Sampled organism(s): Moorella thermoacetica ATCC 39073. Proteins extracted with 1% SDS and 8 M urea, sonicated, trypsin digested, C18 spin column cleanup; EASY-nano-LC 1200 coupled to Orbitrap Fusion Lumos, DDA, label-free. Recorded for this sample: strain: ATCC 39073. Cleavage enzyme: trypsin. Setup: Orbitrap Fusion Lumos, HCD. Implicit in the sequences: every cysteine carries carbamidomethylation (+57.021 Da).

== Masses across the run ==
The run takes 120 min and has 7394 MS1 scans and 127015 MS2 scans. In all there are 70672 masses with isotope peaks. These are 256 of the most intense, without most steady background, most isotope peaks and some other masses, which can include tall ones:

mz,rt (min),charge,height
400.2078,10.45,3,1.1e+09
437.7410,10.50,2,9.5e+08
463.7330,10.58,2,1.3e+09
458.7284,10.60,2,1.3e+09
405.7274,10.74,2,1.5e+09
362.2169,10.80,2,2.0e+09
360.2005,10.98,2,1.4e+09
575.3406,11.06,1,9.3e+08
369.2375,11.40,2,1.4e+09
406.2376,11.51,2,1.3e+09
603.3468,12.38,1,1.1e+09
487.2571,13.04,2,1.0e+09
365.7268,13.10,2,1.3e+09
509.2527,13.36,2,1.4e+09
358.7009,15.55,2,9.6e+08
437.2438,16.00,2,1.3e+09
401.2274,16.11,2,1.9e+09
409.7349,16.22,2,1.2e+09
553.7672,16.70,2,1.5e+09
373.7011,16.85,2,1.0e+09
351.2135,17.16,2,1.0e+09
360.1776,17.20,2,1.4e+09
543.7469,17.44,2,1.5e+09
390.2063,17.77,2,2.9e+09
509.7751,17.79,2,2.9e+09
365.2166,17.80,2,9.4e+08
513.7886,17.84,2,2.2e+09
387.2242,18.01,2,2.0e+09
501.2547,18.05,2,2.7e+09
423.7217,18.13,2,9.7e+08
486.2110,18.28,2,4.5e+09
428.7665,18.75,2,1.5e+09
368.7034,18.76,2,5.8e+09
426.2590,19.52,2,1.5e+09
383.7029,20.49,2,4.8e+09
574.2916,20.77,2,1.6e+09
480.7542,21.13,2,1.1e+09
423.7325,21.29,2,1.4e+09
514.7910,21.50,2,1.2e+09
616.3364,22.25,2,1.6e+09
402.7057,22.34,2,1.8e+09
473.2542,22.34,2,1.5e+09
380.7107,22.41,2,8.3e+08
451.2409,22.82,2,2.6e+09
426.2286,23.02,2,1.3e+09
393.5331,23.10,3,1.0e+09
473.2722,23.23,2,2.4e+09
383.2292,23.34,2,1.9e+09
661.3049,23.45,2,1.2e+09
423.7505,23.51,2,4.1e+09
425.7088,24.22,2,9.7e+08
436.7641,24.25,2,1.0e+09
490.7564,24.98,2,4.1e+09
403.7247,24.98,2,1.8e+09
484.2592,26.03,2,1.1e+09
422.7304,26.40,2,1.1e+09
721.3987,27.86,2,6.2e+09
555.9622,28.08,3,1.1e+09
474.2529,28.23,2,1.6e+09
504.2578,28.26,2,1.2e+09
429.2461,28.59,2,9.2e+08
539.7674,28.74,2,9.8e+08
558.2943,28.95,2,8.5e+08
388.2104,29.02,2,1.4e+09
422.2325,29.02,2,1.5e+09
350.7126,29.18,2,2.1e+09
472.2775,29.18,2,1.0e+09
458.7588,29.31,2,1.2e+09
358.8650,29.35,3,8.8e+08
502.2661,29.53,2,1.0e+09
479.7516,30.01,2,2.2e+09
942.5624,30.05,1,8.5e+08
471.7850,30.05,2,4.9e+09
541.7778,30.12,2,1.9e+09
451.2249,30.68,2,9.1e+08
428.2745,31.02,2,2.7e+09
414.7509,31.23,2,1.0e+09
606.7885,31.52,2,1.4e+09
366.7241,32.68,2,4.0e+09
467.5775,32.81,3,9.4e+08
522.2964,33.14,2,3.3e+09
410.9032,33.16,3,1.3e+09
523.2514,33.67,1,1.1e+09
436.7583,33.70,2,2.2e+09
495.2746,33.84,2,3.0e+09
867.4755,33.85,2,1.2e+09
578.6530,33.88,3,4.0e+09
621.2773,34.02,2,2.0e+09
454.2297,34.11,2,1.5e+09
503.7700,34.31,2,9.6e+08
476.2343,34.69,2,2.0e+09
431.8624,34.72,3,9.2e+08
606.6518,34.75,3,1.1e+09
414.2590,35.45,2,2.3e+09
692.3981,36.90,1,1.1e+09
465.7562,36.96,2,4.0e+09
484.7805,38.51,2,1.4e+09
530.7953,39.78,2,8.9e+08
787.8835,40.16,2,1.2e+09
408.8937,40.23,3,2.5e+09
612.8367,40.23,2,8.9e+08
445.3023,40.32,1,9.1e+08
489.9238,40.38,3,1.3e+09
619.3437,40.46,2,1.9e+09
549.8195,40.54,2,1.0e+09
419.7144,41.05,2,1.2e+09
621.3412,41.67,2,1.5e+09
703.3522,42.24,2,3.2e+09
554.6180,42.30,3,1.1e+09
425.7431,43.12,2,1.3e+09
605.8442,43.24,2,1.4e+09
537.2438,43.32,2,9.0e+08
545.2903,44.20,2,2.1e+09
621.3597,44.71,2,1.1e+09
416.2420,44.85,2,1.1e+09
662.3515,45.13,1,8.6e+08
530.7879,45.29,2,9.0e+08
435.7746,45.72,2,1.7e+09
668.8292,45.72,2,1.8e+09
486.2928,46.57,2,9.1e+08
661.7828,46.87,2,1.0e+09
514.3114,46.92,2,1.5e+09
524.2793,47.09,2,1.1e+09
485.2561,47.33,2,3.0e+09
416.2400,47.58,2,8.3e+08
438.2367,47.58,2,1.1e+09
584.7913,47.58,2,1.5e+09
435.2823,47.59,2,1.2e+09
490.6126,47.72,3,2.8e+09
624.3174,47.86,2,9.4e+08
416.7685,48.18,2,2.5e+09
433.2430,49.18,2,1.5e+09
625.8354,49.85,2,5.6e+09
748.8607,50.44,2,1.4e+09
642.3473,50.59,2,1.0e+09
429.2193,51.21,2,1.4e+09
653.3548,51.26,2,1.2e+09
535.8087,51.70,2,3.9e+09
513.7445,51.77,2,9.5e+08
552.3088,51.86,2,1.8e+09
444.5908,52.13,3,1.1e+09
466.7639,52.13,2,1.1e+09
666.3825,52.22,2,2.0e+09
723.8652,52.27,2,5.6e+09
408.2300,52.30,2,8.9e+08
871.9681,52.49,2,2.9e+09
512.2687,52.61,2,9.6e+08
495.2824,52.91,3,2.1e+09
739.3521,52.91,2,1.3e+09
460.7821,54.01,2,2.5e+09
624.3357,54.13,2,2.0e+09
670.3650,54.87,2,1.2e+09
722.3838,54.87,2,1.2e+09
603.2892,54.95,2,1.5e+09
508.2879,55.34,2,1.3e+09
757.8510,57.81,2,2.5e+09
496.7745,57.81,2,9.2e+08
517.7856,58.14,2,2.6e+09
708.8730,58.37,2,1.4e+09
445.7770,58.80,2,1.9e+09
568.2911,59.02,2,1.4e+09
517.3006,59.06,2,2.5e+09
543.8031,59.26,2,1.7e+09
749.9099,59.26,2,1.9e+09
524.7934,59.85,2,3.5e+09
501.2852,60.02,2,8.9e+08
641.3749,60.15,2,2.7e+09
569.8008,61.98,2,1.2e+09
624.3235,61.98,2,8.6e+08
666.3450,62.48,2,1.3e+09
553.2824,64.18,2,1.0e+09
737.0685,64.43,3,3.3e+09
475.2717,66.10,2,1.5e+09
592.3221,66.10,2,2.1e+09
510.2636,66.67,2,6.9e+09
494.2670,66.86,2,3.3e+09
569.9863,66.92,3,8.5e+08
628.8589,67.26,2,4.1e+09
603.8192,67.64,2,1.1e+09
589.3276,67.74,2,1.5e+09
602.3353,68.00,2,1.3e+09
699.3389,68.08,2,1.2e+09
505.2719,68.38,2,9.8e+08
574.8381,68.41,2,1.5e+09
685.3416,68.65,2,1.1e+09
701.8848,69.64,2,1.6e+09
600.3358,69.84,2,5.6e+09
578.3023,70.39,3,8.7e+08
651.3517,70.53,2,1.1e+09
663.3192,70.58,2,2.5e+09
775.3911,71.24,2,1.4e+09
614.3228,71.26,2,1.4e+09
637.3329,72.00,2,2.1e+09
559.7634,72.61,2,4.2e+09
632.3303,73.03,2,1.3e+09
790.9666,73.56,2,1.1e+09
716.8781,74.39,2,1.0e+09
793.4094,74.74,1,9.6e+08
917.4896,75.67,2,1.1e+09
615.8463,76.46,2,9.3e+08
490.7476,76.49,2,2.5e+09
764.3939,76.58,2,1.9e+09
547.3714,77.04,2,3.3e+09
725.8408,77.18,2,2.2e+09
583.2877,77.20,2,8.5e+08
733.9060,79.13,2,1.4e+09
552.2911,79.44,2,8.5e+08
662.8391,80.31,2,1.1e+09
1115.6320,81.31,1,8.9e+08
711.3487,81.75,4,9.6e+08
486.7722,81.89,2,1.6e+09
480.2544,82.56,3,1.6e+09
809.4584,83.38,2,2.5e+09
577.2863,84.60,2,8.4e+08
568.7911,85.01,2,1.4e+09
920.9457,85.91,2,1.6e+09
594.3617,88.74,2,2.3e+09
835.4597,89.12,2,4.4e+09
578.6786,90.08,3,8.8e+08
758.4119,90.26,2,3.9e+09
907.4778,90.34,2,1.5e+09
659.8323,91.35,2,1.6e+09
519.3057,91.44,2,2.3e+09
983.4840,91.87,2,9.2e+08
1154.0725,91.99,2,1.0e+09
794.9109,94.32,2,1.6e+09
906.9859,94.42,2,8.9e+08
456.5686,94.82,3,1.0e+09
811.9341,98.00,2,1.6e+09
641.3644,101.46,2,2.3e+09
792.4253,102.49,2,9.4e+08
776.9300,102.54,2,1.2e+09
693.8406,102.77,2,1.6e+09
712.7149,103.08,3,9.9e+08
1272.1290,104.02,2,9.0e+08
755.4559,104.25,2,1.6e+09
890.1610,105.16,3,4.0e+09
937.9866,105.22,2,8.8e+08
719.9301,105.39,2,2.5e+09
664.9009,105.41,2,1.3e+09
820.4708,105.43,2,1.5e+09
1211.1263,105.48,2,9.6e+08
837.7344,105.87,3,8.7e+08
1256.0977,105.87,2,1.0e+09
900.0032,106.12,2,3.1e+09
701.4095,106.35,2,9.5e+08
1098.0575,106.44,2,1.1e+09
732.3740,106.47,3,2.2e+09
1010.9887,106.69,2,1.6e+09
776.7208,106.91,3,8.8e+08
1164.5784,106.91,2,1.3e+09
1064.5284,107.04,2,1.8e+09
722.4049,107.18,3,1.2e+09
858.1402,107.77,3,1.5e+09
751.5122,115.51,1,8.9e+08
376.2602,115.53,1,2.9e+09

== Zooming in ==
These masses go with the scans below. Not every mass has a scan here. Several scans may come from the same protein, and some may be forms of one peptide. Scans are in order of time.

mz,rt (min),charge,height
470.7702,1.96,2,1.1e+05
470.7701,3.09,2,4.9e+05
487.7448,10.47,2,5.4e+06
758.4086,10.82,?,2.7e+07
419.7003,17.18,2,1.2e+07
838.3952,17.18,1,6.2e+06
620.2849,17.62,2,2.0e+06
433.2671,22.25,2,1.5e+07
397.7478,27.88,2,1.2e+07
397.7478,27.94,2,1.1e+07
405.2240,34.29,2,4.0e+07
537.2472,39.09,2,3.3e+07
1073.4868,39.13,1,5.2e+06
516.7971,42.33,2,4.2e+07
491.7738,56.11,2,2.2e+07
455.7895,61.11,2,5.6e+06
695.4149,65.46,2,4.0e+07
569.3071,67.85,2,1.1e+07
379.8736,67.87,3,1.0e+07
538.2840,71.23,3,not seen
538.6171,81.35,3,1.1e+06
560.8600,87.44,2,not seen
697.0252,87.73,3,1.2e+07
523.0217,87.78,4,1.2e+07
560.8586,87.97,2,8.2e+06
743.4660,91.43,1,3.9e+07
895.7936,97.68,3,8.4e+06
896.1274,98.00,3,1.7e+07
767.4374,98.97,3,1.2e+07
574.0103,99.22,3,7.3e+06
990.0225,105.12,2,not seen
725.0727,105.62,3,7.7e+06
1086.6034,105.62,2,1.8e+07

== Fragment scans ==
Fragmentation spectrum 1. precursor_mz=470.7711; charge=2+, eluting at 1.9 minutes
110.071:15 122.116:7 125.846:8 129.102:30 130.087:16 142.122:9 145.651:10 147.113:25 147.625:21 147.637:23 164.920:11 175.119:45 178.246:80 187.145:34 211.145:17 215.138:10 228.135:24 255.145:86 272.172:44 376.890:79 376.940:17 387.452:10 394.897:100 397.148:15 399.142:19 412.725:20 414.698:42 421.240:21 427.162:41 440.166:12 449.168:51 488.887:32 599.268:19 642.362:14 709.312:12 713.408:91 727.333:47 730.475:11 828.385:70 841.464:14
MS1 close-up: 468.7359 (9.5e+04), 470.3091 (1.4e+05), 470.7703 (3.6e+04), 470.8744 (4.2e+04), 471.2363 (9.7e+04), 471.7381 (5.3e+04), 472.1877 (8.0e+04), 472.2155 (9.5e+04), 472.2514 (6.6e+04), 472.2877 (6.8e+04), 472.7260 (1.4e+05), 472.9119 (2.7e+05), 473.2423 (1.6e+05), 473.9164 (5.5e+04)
Peptide candidates: {"VQAQRPNK": "moderate, 75%"}
Source protein: Probable tRNA sulfurtransferase (thiI, Q2RM06), if the peptide is right
Marked peaks: 129.102 y1-H2O, 130.087 y1-NH3, 147.113 y1, 228.135 b2, 412.725 y7-NH3(2+), 421.240 y7(2+), 642.362 y5, 713.408 y6, 841.464 y7

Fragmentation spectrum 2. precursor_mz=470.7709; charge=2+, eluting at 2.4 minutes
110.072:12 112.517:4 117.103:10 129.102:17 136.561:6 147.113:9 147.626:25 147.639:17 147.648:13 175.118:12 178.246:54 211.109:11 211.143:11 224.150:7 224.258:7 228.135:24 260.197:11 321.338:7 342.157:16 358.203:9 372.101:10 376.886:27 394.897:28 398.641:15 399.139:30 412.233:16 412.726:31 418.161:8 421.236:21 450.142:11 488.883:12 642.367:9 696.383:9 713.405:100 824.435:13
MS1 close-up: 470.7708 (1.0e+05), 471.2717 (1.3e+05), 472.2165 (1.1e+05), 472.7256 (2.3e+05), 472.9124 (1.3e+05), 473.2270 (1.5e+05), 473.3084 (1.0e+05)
Peptide candidates: {"VQAQRPNK": "high, 95%"}
Source protein: Probable tRNA sulfurtransferase (thiI, Q2RM06)
Marked peaks: 129.102 y1-H2O, 147.113 y1, 211.109 b2-NH3, 228.135 b2, 412.726 y7-NH3(2+), 421.236 y7(2+), 642.367 y5, 696.383 y6-NH3, 713.405 y6, 824.435 y7-NH3

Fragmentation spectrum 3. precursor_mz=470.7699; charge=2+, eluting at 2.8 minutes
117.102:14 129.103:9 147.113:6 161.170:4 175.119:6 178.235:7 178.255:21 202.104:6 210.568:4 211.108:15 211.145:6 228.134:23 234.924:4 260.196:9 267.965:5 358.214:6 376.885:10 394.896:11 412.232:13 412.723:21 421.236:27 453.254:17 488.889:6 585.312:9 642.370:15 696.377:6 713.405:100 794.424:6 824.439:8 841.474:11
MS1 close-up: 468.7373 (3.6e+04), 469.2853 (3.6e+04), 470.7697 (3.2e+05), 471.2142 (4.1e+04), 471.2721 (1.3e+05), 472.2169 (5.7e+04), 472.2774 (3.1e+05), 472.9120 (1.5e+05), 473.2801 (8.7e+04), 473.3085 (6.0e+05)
The same precursor as scan 2 and at about the same time. Recurring here: that scan's b2, y1, y5, y6 and y7(2+).
Peptide candidates: {"VQAQRPNK": "high, 90%"}
Source protein: Probable tRNA sulfurtransferase (thiI, Q2RM06)
Marked peaks: 129.103 y1-H2O, 147.113 y1, 211.108 b2-NH3, 228.134 b2, 358.214 y3, 412.723 y7-NH3(2+), 421.236 y7(2+), 453.254 internal AQRP, 642.370 y5, 696.377 y6-NH3, 713.405 y6, 794.424 b7, 824.439 y7-NH3, 841.474 y7

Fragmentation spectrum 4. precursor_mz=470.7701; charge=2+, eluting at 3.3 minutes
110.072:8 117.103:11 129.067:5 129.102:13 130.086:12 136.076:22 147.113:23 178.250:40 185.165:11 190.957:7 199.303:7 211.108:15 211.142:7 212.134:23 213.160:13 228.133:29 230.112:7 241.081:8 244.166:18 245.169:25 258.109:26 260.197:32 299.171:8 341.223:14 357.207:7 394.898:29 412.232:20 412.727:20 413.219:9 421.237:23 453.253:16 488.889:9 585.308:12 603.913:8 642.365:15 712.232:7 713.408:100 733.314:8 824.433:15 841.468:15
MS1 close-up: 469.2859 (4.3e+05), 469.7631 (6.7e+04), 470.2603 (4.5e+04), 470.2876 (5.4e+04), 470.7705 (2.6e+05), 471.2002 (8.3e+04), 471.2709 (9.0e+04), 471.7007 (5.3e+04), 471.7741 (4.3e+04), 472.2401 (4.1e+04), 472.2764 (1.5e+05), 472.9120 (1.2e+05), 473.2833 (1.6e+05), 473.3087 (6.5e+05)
The same precursor as scan 3 and at about the same time. The peaks in common include scan 3's b2, y1, y5, y6, y7 and y7(2+).
Peptide candidates: {"VQAQRPNK": "moderate, 70%"}
Source protein: Probable tRNA sulfurtransferase (thiI, Q2RM06), if the peptide is right
Marked peaks: 129.102 y1-H2O, 130.086 y1-NH3, 147.113 y1, 211.108 b2-NH3, 228.133 b2, 299.171 b3, 357.207 y6(2+), 412.727 y7-NH3(2+), 421.237 y7(2+), 642.365 y5, 713.408 y6, 824.433 y7-NH3, 841.468 y7

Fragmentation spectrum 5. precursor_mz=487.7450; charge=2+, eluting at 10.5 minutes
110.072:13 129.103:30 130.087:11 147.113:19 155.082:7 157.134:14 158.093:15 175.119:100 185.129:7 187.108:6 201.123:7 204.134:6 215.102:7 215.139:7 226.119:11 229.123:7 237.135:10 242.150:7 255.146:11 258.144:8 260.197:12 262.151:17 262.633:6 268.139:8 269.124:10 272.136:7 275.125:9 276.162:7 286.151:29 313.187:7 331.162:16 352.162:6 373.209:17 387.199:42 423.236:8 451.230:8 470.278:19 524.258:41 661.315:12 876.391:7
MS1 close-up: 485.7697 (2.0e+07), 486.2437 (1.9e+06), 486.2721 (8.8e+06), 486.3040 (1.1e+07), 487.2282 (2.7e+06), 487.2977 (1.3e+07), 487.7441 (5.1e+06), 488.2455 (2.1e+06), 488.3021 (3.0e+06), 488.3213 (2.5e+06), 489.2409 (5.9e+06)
Peptide candidates: {"VDVHHPDR": "very high, 99%"}
Source protein: Probable tRNA sulfurtransferase (thiI, Q2RM06)
Marked peaks: 110.072 imm H, 158.093 y1-NH3, 175.119 y1, 187.108 a2, 215.102 b2, 226.119 b4(2+), 237.135 internal VH, 262.633 y4(2+), 272.136 y2-H2O, 275.125 internal HH, 331.162 y5(2+), 352.162 internal DVH, 387.199 y3, 423.236 a4, 451.230 b4, 524.258 y4, 661.315 y5

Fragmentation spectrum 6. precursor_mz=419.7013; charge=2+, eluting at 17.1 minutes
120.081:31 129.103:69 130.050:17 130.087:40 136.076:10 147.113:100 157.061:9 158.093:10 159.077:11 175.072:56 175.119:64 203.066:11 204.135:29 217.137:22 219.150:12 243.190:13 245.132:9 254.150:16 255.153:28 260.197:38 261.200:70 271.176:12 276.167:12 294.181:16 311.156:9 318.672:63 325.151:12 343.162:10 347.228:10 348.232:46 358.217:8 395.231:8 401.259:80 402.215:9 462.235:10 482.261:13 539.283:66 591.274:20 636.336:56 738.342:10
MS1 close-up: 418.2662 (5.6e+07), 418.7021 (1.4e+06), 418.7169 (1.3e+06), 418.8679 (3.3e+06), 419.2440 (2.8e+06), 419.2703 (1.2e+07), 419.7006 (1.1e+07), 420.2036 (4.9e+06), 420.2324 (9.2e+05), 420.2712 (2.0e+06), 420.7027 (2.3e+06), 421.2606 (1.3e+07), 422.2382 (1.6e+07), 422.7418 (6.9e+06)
Peptide candidates: {"DSPGSTFK": "very high, 99%"}
Source protein: Probable tRNA sulfurtransferase (thiI, Q2RM06)
Marked peaks: 120.081 imm F, 129.103 y1-H2O, 130.087 y1-NH3, 147.113 y1, 175.072 a2, 203.066 b2, 294.181 y2, 318.672 y6(2+), 343.162 internal PGST, 395.231 y3, 482.261 y4, 539.283 y5, 636.336 y6

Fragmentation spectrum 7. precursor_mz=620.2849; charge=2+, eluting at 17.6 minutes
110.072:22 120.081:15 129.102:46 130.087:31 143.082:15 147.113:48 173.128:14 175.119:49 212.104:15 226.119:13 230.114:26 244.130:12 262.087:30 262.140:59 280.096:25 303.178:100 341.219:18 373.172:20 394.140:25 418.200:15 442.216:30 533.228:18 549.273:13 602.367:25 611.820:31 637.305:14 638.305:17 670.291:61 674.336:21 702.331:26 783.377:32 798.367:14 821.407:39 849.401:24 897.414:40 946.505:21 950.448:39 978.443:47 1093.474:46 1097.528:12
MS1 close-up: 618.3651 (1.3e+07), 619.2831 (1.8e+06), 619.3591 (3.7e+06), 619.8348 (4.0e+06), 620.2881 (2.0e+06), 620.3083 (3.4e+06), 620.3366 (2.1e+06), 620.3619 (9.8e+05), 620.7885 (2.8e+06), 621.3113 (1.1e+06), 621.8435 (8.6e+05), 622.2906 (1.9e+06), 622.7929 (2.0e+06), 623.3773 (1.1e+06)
Peptide candidates: {"GNNRPYFEDK": "high, 90%"}
Source protein: Probable tRNA sulfurtransferase (thiI, Q2RM06)
Marked peaks: 120.081 imm F, 129.102 y1-H2O, 130.087 y1-NH3, 147.113 y1, 244.130 y2-H2O, 262.140 y2, 373.172 y3-H2O, 442.216 b4, 674.336 a6, 702.331 b6, 798.367 y6, 821.407 a7, 849.401 b7, 950.448 a8, 978.443 b8, 1093.474 b9

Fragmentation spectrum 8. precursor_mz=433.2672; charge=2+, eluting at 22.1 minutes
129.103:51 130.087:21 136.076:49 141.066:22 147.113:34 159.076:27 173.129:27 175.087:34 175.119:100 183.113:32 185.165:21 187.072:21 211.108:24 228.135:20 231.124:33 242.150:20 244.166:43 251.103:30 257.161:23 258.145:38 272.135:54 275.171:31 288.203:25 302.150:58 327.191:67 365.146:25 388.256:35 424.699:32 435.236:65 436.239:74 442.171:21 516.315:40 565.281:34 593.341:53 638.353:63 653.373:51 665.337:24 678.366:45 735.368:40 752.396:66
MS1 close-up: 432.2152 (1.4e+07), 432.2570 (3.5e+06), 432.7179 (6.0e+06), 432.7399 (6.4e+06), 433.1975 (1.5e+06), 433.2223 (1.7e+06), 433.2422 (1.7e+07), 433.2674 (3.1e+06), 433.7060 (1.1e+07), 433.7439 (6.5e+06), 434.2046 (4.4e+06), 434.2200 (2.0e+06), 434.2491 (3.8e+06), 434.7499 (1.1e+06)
Peptide candidates: {"VIHVEIR": "high, 95%"}
Source protein: Probable tRNA sulfurtransferase (thiI, Q2RM06)
Marked peaks: 175.119 y1, 185.165 a2, 288.203 y2, 327.191 y5(2+), 516.315 y4, 653.373 y5

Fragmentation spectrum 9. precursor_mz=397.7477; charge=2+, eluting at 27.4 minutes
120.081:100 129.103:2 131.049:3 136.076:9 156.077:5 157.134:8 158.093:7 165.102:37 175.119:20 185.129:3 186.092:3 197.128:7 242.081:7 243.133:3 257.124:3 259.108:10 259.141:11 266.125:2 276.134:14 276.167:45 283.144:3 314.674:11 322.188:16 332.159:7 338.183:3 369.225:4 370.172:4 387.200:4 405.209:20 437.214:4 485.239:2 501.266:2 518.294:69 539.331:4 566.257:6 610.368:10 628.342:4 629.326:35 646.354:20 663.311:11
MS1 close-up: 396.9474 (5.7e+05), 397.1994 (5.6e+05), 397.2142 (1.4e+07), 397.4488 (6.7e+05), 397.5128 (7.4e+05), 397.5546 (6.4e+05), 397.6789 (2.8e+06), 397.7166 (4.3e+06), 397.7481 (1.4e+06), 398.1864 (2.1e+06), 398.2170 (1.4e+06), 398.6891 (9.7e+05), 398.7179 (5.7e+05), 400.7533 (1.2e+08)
Peptide candidates: {"ALAGLPPR": "high, 90%"}
Source protein: Probable tRNA sulfurtransferase (thiI, Q2RM06)
Marked peaks: 157.134 a2, 158.093 y1-NH3, 175.119 y1, 185.129 b2, 369.225 y3, 539.331 y5, 610.368 y6

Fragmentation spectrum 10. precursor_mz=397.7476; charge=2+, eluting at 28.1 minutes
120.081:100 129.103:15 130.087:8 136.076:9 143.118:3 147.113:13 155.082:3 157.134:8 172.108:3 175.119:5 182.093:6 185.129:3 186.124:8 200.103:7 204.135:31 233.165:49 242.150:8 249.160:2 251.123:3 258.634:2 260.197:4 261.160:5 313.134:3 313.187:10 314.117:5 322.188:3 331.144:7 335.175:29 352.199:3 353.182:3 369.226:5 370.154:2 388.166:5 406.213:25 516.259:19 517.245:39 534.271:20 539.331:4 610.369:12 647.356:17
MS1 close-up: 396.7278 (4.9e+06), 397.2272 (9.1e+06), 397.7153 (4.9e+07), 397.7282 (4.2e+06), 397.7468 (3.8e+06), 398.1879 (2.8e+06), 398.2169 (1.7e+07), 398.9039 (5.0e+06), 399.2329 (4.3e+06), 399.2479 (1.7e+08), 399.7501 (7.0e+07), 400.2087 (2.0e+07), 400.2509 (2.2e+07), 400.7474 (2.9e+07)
Same precursor as scan 9. The peaks in common include that scan's b2, y1, y3, y5 and y6.
Peptide candidates: {"ALAGLPPR": "high, 90%"}
Source protein: Probable tRNA sulfurtransferase (thiI, Q2RM06)
Marked peaks: 157.134 a2, 175.119 y1, 185.129 b2, 313.187 b4, 352.199 y3-NH3, 369.226 y3, 539.331 y5, 610.369 y6
Likely co-fragmented peptide: FLQAMGK/2 at m/z 397.72, with 147.113 y1, 204.135 y2, 261.160 b2, 335.175 y3, 406.213 y4, 534.271 y5, 647.356 y6

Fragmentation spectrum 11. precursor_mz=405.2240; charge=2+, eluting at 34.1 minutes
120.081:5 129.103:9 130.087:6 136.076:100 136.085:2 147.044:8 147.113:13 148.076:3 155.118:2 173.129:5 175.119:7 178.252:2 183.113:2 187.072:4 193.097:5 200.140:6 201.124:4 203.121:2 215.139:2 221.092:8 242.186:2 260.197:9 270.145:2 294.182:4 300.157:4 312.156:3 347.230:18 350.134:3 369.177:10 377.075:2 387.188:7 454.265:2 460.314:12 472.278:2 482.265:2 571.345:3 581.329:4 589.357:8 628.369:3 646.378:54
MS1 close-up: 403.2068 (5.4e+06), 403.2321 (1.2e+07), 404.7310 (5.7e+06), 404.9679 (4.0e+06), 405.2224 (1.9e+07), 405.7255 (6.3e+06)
Peptide candidates: {"YGEISLK": "very high, 99%"}
Source protein: Probable tRNA sulfurtransferase (thiI, Q2RM06)
Marked peaks: 129.103 y1-H2O, 130.087 y1-NH3, 136.076 imm Y, 147.113 y1, 173.129 internal IS-CO, 183.113 internal IS-H2O, 187.072 internal GE, 193.097 a2, 201.124 internal IS, 221.092 b2, 242.186 y2-H2O, 260.197 y2, 300.157 internal GEI, 347.230 y3, 350.134 b3, 387.188 internal GEIS, 460.314 y4, 571.345 y5-H2O, 589.357 y5, 628.369 y6-H2O, 646.378 y6

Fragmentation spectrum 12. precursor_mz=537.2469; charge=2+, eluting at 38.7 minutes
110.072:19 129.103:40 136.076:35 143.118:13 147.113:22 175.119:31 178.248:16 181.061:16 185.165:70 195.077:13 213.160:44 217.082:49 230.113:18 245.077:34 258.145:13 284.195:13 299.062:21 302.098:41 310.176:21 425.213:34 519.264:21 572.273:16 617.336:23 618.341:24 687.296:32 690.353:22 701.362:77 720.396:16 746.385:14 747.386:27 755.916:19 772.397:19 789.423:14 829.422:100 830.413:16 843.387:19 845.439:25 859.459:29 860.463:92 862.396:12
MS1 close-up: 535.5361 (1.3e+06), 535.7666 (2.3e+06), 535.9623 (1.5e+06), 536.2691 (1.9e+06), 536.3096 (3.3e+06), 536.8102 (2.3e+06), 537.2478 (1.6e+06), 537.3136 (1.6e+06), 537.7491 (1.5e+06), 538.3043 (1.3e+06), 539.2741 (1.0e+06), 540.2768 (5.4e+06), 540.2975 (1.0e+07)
Peptide candidates: {"DEGAYIYSR": "very high, 99%"}
Source protein: Probable tRNA sulfurtransferase (thiI, Q2RM06)
Marked peaks: 136.076 imm Y, 175.119 y1, 217.082 a2, 245.077 b2, 302.098 b3, 425.213 y3, 701.362 y5, 772.397 y6, 829.422 y7

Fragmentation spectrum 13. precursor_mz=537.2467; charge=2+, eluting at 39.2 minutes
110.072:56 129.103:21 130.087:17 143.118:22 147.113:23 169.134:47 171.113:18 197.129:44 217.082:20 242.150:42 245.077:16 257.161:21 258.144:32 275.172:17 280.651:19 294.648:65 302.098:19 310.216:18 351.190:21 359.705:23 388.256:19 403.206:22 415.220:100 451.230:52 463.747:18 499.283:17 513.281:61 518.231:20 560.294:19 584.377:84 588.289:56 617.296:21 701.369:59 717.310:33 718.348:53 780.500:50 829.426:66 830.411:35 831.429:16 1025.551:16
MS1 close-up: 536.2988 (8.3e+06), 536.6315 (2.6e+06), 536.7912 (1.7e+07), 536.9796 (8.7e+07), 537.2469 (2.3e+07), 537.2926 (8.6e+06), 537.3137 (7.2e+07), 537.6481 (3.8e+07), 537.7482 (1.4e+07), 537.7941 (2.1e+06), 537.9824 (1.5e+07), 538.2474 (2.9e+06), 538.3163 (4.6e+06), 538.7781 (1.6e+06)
Same precursor as scan 12 and at about the same time. Shared peaks include scan 12's b2, b3, y5 and y7.
Peptide candidates: {"DEGAYIYSR": "moderate, 70%"}
Source protein: Probable tRNA sulfurtransferase (thiI, Q2RM06), if the peptide is right
Marked peaks: 217.082 a2, 245.077 b2, 302.098 b3, 351.190 y5(2+), 415.220 y7(2+), 701.369 y5, 829.426 y7
Likely co-fragmented peptide: HEALHLQPVPVIQK/3 at m/z 536.98, with 147.113 y1, 275.172 y2, 388.256 y3, 451.230 b4, 588.289 b5, 780.500 y7

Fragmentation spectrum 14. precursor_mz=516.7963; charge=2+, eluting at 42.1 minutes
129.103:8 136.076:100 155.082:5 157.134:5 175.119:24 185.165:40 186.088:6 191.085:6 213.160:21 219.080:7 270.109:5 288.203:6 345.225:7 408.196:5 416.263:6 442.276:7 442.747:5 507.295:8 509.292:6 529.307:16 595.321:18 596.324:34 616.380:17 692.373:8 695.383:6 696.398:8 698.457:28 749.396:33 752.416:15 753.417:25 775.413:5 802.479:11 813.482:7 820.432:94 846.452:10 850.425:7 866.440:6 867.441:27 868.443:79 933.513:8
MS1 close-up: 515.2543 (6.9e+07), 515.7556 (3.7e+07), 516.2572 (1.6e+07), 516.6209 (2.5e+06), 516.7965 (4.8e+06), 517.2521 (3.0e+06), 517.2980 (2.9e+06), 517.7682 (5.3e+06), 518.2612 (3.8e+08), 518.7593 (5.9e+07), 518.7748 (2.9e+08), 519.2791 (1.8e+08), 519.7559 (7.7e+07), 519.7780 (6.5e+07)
Peptide candidates: {"VLAGYSGPLR": "very high, 99%"}
Source protein: Probable tRNA sulfurtransferase (thiI, Q2RM06)
Marked peaks: 136.076 imm Y, 155.082 internal GP, 175.119 y1, 185.165 a2, 213.160 b2, 288.203 y2, 442.276 y4, 529.307 y5, 692.373 y6, 749.396 y7, 820.432 y8, 933.513 y9

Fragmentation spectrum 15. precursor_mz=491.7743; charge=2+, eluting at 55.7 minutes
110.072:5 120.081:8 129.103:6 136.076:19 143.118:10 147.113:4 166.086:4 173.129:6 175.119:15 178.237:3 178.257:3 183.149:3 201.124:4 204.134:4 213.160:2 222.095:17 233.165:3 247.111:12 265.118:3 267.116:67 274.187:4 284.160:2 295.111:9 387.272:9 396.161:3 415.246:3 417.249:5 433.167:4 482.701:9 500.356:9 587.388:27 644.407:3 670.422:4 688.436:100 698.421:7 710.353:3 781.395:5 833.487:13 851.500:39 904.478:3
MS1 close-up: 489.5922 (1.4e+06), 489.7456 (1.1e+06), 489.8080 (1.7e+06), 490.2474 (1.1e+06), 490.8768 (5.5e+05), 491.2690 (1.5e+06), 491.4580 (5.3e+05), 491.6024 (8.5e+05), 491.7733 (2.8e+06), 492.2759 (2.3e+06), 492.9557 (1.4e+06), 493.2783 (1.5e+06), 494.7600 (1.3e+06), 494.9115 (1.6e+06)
Peptide candidates: {"MYTSLLVR": "very high, 99%"}
Source protein: Probable tRNA sulfurtransferase (thiI, Q2RM06)
Marked peaks: 136.076 imm Y, 173.129 internal SL-CO, 175.119 y1, 201.124 internal SL, 213.160 internal LV, 265.118 internal YT, 267.116 a2, 274.187 y2, 295.111 b2, 387.272 y3, 396.161 b3, 417.249 y7-H2O(2+), 500.356 y4, 587.388 y5, 670.422 y6-H2O, 688.436 y6, 833.487 y7-H2O, 851.500 y7

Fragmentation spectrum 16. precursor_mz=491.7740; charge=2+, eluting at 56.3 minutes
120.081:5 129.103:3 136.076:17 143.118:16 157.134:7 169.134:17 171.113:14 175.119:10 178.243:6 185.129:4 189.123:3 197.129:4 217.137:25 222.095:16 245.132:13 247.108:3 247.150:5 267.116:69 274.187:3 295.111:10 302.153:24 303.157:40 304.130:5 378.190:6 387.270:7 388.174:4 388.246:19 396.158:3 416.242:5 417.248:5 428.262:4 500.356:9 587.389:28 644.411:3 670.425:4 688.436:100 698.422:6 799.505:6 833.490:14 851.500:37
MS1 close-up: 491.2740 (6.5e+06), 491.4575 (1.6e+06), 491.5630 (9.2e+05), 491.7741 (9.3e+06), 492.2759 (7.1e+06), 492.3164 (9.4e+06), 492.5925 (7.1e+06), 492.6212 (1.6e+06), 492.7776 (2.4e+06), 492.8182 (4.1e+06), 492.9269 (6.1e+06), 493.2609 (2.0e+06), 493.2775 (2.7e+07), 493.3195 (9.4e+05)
The same precursor as scan 15. Recurring here: that scan's b3, y1, y2, y3, y4, y5, y6 and y7.
Peptide candidates: {"MYTSLLVR": "very high, 99%"}
Source protein: Probable tRNA sulfurtransferase (thiI, Q2RM06)
Marked peaks: 136.076 imm Y, 175.119 y1, 267.116 a2, 274.187 y2, 295.111 b2, 387.270 y3, 396.158 b3, 417.248 y7-H2O(2+), 500.356 y4, 587.389 y5, 670.425 y6-H2O, 688.436 y6, 833.490 y7-H2O, 851.500 y7

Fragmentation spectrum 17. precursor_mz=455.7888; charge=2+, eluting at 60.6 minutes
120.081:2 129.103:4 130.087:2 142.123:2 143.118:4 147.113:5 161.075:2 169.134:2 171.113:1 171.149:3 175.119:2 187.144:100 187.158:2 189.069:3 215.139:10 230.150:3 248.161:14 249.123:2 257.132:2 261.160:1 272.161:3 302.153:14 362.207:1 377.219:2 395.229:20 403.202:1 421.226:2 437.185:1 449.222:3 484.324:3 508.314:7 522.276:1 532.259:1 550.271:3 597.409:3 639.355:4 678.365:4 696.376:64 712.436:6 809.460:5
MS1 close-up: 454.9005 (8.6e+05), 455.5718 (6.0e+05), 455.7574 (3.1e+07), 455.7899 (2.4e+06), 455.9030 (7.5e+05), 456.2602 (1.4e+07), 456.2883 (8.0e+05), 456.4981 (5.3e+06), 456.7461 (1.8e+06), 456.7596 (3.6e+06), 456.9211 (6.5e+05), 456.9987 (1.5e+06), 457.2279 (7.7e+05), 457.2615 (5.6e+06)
Peptide candidates: {"VVDLPVLR": "moderate, 75%"}
Source protein: Probable tRNA sulfurtransferase (thiI, Q2RM06), if the peptide is right
Marked peaks: 171.149 a2, 175.119 y1, 484.324 y4, 597.409 y5, 712.436 y6

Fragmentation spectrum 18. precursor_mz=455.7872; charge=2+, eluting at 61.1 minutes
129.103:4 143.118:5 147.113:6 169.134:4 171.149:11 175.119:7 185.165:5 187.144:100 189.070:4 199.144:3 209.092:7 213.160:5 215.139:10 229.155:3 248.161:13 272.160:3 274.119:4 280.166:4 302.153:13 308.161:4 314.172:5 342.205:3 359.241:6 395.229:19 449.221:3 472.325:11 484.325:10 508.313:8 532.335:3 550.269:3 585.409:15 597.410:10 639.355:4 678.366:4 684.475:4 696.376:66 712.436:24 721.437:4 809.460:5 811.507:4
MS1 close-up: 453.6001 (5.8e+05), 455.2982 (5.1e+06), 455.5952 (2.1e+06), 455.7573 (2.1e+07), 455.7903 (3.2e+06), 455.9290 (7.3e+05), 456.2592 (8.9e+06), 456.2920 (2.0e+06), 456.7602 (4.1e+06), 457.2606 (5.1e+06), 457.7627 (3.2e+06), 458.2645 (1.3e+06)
Peptide candidates: {"VVDLPVLR": "high, 90%"}
Source protein: Probable tRNA sulfurtransferase (thiI, Q2RM06)
Marked peaks: 171.149 a2, 175.119 y1, 199.144 b2, 314.172 b3, 484.325 y4, 597.410 y5, 712.436 y6, 811.507 y7

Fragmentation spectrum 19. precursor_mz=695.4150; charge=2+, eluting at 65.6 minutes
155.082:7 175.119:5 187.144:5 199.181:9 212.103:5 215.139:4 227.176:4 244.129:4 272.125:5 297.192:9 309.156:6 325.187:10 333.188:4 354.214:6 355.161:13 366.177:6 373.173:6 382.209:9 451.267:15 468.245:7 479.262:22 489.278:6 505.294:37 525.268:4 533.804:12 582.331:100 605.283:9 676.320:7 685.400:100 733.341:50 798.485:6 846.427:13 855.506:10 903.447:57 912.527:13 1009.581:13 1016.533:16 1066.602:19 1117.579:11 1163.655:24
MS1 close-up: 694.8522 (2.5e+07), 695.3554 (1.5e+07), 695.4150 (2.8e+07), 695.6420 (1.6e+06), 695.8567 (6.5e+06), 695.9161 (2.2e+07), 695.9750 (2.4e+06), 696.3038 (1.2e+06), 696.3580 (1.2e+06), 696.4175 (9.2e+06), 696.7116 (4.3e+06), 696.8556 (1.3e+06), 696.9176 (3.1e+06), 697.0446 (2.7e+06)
Peptide candidates: {"IIPGPGGLPVGVTGR": "very high, 99%"}
Source protein: Probable tRNA sulfurtransferase (thiI, Q2RM06)
Marked peaks: 155.082 internal PG, 175.119 y1, 199.181 a2, 212.103 internal GPG, 227.176 b2, 309.156 internal PGPG, 325.187 internal PGGL, 333.188 y3, 366.177 internal PGPGG, 479.262 internal PGPGGL, 489.278 y5, 505.294 y11(2+), 533.804 y12(2+), 582.331 y13(2+), 685.400 y7, 798.485 y8, 855.506 y9, 912.527 y10, 1009.581 y11, 1066.602 y12, 1163.655 y13
Likely co-fragmented peptide: DGVTLGIGAGQMNR/2 at m/z 694.85, with 272.125 b3, 373.173 b4, 605.283 y5, 676.320 y6, 733.341 y7, 846.427 y8, 903.447 y9, 1016.533 y10, 1117.579 y11

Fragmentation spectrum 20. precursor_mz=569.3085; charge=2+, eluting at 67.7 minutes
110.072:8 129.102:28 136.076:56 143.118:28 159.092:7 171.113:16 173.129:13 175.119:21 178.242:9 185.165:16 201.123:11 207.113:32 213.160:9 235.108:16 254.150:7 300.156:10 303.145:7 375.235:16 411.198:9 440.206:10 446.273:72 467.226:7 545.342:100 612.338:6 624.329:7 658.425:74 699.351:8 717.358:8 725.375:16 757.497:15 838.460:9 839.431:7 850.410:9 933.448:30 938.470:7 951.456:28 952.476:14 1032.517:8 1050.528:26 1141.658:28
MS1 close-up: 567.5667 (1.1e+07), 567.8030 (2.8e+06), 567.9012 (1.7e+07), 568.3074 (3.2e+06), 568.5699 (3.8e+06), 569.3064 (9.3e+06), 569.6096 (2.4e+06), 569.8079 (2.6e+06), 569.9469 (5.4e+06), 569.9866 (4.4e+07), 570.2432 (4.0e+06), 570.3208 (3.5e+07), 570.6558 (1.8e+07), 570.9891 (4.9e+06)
Peptide candidates: {"GLELTALHFH": "high, 90%"}
Source protein: Probable tRNA sulfurtransferase (thiI, Q2RM06)
Marked peaks: 110.072 imm H, 143.118 a2, 171.113 b2, 300.156 b3, 303.145 y2, 440.206 y3, 624.329 y5, 725.375 y6, 838.460 y7

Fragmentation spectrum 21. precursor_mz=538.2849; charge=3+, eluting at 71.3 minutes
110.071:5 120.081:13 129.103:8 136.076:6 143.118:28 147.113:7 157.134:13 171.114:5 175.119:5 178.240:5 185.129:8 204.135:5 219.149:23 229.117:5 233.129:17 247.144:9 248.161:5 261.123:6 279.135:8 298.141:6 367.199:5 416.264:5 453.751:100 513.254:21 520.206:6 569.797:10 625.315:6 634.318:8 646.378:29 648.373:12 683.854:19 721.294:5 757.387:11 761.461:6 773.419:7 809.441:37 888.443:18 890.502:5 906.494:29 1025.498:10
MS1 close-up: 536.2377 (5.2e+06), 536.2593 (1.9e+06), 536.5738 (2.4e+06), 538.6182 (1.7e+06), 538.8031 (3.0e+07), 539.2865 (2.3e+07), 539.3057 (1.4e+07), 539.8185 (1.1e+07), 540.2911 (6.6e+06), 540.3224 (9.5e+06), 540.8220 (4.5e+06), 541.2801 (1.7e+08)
Peptide candidates: {"VFVELHDDLEAVAR": "very high, 99%"}
Source protein: Probable tRNA sulfurtransferase (thiI, Q2RM06)
Marked peaks: 110.071 imm H, 120.081 imm F, 175.119 y1, 219.149 a2, 247.144 b2, 416.264 y4, 513.254 y9(2+), 569.797 y10(2+), 625.315 y11-H2O(2+), 634.318 y11(2+), 683.854 y12(2+), 757.387 y13(2+), 773.419 y7, 888.443 y8, 1025.498 y9

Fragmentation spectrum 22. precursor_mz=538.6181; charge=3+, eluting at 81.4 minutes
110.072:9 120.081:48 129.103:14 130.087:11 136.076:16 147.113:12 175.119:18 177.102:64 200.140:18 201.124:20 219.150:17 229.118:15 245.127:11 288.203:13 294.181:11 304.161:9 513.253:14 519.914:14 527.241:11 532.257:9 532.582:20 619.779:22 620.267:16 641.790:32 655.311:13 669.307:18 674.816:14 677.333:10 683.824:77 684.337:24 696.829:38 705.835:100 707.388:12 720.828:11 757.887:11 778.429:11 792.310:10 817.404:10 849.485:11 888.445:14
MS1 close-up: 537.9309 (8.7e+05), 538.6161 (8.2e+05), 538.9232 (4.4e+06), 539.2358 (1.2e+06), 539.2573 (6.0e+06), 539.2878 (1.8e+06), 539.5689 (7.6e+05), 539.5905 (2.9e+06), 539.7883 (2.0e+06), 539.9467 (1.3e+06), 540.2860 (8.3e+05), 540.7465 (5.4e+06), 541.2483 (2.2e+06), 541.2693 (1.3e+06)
Peptide candidates: {"VFVELHDDLEAVAR isolated at M+1": "low, 55%"}
Source protein: Probable tRNA sulfurtransferase (thiI, Q2RM06), if the peptide is right
Marked peaks: 110.072 imm H, 120.081 imm F, 175.119 y1, 219.150 a2, 513.253 y9(2+), 684.337 b12(2+), 707.388 b6-H2O, 888.445 y8

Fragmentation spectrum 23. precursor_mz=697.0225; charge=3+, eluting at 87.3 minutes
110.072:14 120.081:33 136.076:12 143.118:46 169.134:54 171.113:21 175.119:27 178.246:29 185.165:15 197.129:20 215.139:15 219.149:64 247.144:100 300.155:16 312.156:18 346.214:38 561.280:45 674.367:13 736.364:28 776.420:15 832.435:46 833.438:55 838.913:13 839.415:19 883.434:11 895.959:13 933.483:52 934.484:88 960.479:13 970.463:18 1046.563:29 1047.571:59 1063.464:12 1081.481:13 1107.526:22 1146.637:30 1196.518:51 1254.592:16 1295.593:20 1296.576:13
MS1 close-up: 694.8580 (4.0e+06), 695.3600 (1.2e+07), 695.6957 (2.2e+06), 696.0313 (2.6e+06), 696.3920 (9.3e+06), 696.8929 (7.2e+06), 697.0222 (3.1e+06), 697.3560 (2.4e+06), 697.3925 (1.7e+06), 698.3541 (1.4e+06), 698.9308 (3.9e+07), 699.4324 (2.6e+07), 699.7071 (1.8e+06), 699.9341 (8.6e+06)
Against scan 20, the neutral mass is about 951.44 Da heavier. Shared peaks include scan 20's b2 and b3. Shifted by that mass: scan 20's y2 to 1254.592 (y10 here).
Peptide candidates: {"GLELTALHFHSFPFTSER": "very high, 99%"}
Source protein: Probable tRNA sulfurtransferase (thiI, Q2RM06)
Marked peaks: 110.072 imm H, 120.081 imm F, 143.118 a2, 171.113 b2, 175.119 y1, 300.155 b3, 736.364 y6, 838.913 y14(2+), 839.415 y14(2+) isotope, 883.434 y7, 970.463 y8, 1107.526 y9, 1254.592 y10
Likely co-fragmented peptide: VFVLTGTLPGMTR/2 at m/z 696.39, with 247.144 b2, 346.214 b3, 561.280 y5, 674.367 y6, 832.435 y8, 933.483 y9, 1046.563 y10

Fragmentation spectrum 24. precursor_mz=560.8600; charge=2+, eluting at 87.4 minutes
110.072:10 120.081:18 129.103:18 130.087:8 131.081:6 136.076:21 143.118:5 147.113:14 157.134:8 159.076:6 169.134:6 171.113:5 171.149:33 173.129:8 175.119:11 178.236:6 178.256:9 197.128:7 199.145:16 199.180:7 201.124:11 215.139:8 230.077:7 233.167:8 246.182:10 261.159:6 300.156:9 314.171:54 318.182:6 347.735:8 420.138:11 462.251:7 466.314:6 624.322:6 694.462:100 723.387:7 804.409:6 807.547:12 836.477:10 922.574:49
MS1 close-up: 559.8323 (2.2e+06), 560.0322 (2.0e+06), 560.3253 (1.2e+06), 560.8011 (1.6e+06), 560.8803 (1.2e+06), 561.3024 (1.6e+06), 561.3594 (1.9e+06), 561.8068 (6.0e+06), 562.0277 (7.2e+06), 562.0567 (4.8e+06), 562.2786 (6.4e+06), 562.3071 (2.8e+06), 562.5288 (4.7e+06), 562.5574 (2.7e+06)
Against scan 18, this peptide measures about 210.15 Da heavier. Recurring here: scan 18's b2 and b3. Shifted by that mass: that scan's y4 to 694.462 (y6 here), y5 to 807.547 (y7 here), y6 to 922.574 (y8 here).
Peptide candidates: {"VVDLPVLRPL": "low, 60%"}
Source protein: Probable tRNA sulfurtransferase (thiI, Q2RM06), if the peptide is right
Marked peaks: 169.134 internal PV-CO, 171.149 a2, 197.128 internal PV, 199.145 b2, 314.171 b3, 347.735 y6(2+), 466.314 internal PVLR, 694.462 y6, 807.547 y7, 922.574 y8

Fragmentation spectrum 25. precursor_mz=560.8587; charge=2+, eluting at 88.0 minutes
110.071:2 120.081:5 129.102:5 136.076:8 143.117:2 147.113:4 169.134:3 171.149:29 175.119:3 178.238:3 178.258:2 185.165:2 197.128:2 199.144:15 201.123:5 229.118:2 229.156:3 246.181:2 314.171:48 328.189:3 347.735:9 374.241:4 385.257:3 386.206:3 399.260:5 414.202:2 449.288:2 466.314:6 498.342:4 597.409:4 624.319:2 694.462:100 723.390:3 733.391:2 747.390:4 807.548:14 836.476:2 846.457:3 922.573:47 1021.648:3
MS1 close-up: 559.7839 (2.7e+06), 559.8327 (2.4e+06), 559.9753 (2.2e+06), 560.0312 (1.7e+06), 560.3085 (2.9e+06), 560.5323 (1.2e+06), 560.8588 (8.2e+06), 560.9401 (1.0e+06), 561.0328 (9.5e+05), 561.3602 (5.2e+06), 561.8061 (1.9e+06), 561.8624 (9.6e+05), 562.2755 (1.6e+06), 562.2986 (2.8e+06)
Against scan 18, this peptide measures about 210.14 Da heavier. Shared peaks include that scan's b2 and b3. Moved by the same mass: scan 18's y1 to 385.257 (y3 here), y4 to 694.462 (y6 here), y5 to 807.548 (y7 here), y6 to 922.573 (y8 here), y7 to 1021.648 (y9 here).
Peptide candidates: {"VVDLPVLRPL": "very high, 99%"}
Source protein: Probable tRNA sulfurtransferase (thiI, Q2RM06)
Marked peaks: 169.134 internal PV-CO, 171.149 a2, 197.128 internal PV, 199.144 b2, 201.123 internal DL-CO, 229.118 internal DL, 229.156 y2, 314.171 b3, 328.189 internal VDL, 347.735 y6(2+), 385.257 y3, 466.314 internal PVLR, 498.342 y4, 597.409 y5, 694.462 y6, 807.548 y7, 922.573 y8, 1021.648 y9

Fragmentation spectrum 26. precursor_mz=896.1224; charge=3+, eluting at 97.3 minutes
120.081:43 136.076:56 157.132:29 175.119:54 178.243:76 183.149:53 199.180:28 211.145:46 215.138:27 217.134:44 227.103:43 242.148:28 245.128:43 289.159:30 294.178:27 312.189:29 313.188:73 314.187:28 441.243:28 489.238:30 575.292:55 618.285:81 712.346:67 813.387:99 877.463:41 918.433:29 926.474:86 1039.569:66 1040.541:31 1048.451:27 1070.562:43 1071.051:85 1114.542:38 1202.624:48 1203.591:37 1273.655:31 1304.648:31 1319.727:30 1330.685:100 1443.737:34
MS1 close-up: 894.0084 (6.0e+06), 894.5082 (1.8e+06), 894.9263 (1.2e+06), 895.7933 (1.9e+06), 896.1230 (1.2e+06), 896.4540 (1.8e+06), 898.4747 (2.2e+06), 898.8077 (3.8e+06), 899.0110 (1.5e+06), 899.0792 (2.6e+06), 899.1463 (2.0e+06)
Peptide candidates: {"FPLTSPEVN(deam)QELGAYLLTHSQGQR": "low, 55%", "FPLTSPEVNQ(deam)ELGAYLLTHSQGQR": "very low, 20%"}
Too few site-determining ions to place the modification firmly.
Source protein: Probable tRNA sulfurtransferase (thiI, Q2RM06), if the peptide is right
Marked peaks under the best match: 120.081 imm F, 136.076 imm Y, 175.119 y1, 183.149 internal PL-CO, 211.145 internal PL, 215.138 internal LT, 217.134 a2, 227.103 internal PE, 242.148 internal LGA, 245.128 b2, 294.178 internal PLT-H2O, 312.189 internal PLT, 441.243 b4-H2O, 575.292 y5, 712.346 y6, 813.387 y7, 926.474 y8, 1039.569 y9, 1071.051 y19(2+), 1114.542 b10, 1202.624 y10, 1273.655 y11, 1330.685 y12

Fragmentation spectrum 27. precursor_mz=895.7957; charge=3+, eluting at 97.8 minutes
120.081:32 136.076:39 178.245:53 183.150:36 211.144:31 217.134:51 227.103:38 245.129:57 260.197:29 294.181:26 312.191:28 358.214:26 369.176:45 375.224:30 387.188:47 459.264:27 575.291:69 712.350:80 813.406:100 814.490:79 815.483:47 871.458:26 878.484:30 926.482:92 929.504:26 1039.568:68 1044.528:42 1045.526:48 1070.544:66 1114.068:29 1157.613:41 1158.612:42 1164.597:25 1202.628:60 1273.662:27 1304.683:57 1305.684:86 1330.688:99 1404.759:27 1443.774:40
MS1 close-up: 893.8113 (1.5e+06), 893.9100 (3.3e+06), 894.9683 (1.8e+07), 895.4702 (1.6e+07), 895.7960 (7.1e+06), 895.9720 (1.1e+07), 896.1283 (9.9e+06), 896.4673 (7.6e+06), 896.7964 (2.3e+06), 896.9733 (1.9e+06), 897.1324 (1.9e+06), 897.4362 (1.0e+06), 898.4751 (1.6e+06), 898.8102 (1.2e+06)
Peptide candidates: {"FPLTSPEVNQELGAYLLTHSQGQR": "very high, 99%"}
Source protein: Probable tRNA sulfurtransferase (thiI, Q2RM06)
Marked peaks: 120.081 imm F, 136.076 imm Y, 183.150 internal PL-CO, 211.144 internal PL, 217.134 a2, 227.103 internal PE, 245.129 b2, 294.181 internal PLT-H2O, 312.191 internal PLT, 358.214 b3, 459.264 b4, 575.291 y5, 712.350 y6, 871.458 b8, 926.482 y8, 1039.568 y9, 1070.544 y19(2+), 1114.068 y20(2+), 1202.628 y10, 1273.662 y11, 1330.688 y12, 1443.774 y13

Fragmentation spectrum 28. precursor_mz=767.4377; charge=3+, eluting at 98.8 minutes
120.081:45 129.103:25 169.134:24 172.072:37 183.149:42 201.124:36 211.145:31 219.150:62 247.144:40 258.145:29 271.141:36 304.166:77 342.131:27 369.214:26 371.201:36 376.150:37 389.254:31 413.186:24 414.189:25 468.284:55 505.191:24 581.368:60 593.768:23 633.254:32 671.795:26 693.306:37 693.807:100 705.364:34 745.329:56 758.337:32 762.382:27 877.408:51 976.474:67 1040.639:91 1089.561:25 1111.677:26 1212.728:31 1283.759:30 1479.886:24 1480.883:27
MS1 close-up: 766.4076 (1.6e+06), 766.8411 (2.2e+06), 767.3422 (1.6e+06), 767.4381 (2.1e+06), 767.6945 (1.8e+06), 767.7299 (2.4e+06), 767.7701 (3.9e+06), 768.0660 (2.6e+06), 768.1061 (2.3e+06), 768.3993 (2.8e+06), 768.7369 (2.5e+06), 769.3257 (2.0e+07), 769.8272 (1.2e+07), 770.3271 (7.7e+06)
Peptide candidates: {"VFGIVSMSPVATAPLELEAIKK": "high, 90%"}
Source protein: Probable tRNA sulfurtransferase (thiI, Q2RM06)
Marked peaks: 120.081 imm F, 129.103 y1-H2O, 219.150 a2, 247.144 b2, 304.166 b3, 369.214 internal PVAT, 1040.639 y9, 1111.677 y10, 1212.728 y11, 1283.759 y12, 1479.886 y14, 1480.883 y14 isotope

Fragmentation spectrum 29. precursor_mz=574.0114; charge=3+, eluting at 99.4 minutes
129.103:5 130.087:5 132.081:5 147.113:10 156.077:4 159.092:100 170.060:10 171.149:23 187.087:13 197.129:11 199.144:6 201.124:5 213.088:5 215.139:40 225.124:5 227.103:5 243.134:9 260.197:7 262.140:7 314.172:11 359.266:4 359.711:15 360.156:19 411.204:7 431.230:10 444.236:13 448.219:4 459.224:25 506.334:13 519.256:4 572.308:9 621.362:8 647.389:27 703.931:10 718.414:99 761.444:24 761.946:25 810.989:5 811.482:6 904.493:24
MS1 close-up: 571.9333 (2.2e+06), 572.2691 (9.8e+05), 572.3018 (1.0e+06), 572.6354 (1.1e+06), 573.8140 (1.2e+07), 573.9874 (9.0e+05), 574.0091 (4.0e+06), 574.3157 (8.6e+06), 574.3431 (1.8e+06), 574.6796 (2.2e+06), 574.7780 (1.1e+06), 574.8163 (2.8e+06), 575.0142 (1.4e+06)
Against scan 25, this peptide measures about 599.31 Da heavier. Recurring here: scan 25's b2 and b3. Moved by the same mass, divided by the ion's charge: that scan's y6(2+) to 647.389 (y11(2+) here).
Peptide candidates: {"VVDLPVLRPLVAWDK": "very high, 99%"}
Source protein: Probable tRNA sulfurtransferase (thiI, Q2RM06)
Marked peaks: 129.103 y1-H2O, 130.087 y1-NH3, 147.113 y1, 159.092 imm W, 171.149 a2, 199.144 b2, 262.140 y2, 314.172 b3, 448.219 y3, 519.256 y4, 647.389 y11(2+), 703.931 y12(2+), 761.444 y13(2+), 761.946 y13(2+) isotope
Likely co-fragmented peptide: ELWPDFVIK/2 at m/z 573.81, with 243.134 b2, 260.197 y2, 359.266 y3, 506.334 y4, 621.362 y5, 718.414 y6, 904.493 y7

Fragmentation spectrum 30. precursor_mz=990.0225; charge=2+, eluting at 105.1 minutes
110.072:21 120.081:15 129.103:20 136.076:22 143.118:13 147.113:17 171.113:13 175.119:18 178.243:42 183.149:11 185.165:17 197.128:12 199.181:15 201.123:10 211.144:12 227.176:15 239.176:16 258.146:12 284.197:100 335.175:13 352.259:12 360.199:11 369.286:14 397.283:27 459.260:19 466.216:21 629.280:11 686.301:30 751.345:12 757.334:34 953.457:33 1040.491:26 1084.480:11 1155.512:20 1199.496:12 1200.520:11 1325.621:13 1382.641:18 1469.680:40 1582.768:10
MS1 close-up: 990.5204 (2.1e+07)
Peptide candidates: {"GLLLISGGIDSPVAGYMGMK": "very high, 99%"}
Source protein: Probable tRNA sulfurtransferase (thiI, Q2RM06)
Marked peaks: 129.103 y1-H2O, 136.076 imm Y, 143.118 a2, 147.113 y1, 171.113 b2, 197.128 internal PV, 199.181 internal LL-CO, 201.123 internal IS, 227.176 internal LL, 258.146 internal ISG, 284.197 b3, 335.175 y3, 369.286 a4, 397.283 b4, 466.216 y4, 629.280 y5, 686.301 y6, 757.334 y7, 953.457 y9, 1040.491 y10, 1155.512 y11, 1325.621 y13, 1382.641 y14, 1469.680 y15, 1582.768 y16

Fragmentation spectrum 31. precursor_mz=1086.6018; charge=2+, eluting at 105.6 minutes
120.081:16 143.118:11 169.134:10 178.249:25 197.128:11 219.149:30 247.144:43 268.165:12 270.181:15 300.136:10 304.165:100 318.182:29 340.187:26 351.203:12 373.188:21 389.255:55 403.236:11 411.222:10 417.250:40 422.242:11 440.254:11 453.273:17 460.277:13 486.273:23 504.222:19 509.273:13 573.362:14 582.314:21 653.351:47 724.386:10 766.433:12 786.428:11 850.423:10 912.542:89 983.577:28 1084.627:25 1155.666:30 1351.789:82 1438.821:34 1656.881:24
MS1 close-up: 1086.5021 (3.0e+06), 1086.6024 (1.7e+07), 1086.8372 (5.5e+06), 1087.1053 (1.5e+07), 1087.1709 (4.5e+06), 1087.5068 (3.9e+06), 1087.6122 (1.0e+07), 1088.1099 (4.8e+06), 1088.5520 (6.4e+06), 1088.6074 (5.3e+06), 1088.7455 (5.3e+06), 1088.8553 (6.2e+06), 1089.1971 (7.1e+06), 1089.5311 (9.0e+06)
Compared with scan 28, this peptide measures about 128.10 Da lighter. Shared peaks include that scan's b2 and b3. Moved by the same mass: scan 28's y9 to 912.542 (y8 here), y10 to 983.577 (y9 here), y11 to 1084.627 (y10 here), y12 to 1155.666 (y11 here), y14 to 1351.789 (y13 here).
Peptide candidates: {"VFGIVSMSPVATAPLELEAIK": "very high, 99%"}
Source protein: Probable tRNA sulfurtransferase (thiI, Q2RM06)
Marked peaks: 120.081 imm F, 169.134 internal PV-CO, 197.128 internal PV, 219.149 a2, 247.144 b2, 268.165 internal PVA, 270.181 internal GIV, 304.165 b3, 318.182 internal FGI, 340.187 internal PLE, 389.255 a4, 411.222 internal APLE, 417.250 b4, 440.254 internal PVATA, 453.273 internal PLEL, 460.277 y4, 573.362 y5, 582.314 internal PLELE, 653.351 internal PLELEA, 912.542 y8, 983.577 y9, 1084.627 y10, 1155.666 y11, 1351.789 y13, 1438.821 y14, 1656.881 y16

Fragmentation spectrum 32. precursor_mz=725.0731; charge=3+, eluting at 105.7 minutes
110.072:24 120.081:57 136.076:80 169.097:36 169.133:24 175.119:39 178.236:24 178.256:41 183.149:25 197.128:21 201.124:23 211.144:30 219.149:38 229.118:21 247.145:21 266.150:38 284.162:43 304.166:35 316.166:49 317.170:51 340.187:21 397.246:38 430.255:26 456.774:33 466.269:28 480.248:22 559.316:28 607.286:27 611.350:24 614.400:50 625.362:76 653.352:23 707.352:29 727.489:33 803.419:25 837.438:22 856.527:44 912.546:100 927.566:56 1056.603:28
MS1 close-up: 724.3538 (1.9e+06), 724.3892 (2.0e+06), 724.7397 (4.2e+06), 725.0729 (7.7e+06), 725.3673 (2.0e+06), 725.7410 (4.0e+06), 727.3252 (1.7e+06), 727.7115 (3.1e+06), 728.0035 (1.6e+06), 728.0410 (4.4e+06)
Peptide candidates: {"VFGIVSMSPVATAPLELEAIK isolated at M+1": "low, 45%"}
Source protein: Probable tRNA sulfurtransferase (thiI, Q2RM06), if the peptide is right
Marked peaks: 120.081 imm F, 219.149 a2, 247.145 b2, 266.150 internal SPV-H2O, 284.162 internal SPV, 304.166 b3, 340.187 internal PLE, 456.774 y8(2+), 653.352 internal PLELEA, 803.419 b8-H2O, 912.546 y8

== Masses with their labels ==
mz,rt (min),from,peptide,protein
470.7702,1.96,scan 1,VQAQRPNK (uncertain),"thiI, if the peptide is right"
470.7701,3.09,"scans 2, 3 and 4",VQAQRPNK,thiI
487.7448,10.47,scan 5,VDVHHPDR,thiI
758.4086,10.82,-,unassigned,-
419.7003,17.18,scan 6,DSPGSTFK,thiI
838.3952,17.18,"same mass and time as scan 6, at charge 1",DSPGSTFK,thiI
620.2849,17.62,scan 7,GNNRPYFEDK,thiI
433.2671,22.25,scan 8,VIHVEIR,thiI
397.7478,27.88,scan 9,ALAGLPPR,thiI
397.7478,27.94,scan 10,ALAGLPPR,thiI
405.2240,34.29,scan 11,YGEISLK,thiI
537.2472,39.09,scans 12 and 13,DEGAYIYSR,thiI
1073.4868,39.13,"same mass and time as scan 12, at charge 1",DEGAYIYSR,thiI
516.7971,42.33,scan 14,VLAGYSGPLR,thiI
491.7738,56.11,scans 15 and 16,MYTSLLVR,thiI
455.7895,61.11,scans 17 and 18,VVDLPVLR,thiI
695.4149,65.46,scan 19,IIPGPGGLPVGVTGR,thiI
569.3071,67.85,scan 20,GLELTALHFH,thiI
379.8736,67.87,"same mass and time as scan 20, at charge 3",GLELTALHFH,thiI
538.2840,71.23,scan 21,VFVELHDDLEAVAR,thiI
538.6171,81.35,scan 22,VFVELHDDLEAVAR isolated at M+1 (uncertain),"thiI, if the peptide is right"
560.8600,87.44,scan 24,VVDLPVLRPL (uncertain),"thiI, if the peptide is right"
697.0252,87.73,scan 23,GLELTALHFHSFPFTSER,thiI
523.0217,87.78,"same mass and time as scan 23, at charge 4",GLELTALHFHSFPFTSER,thiI
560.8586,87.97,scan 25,VVDLPVLRPL,thiI
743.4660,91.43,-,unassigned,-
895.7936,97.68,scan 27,FPLTSPEVNQELGAYLLTHSQGQR,thiI
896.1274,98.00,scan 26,FPLTSPEVN(deam)QELGAYLLTHSQGQR (uncertain),"thiI, if the peptide is right"
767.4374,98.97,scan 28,VFGIVSMSPVATAPLELEAIKK,thiI
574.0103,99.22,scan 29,VVDLPVLRPLVAWDK,thiI
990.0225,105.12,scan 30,GLLLISGGIDSPVAGYMGMK,thiI
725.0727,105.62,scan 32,VFGIVSMSPVATAPLELEAIK isolated at M+1 (only a guess),"thiI, if the peptide is right"
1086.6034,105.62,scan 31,VFGIVSMSPVATAPLELEAIK,thiI

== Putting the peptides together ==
- Scans 2, 3, 5, 6, 7, 8, 9, 10, 11, 12, 14, 15, 16, 18, 19, 20, 21, 23, 25, 27, 28, 29, 30 and 31: 21 peptides of Probable tRNA sulfurtransferase (thiI, Q2RM06). These scans cover residues 1-25, 33-40, 49-62, 67-88, 96-111, 113-195, 197-214, 225-234 and 303-317 of its 390 residues. Scans 1, 4, 13, 17, 22, 24, 26 and 32 may belong here too.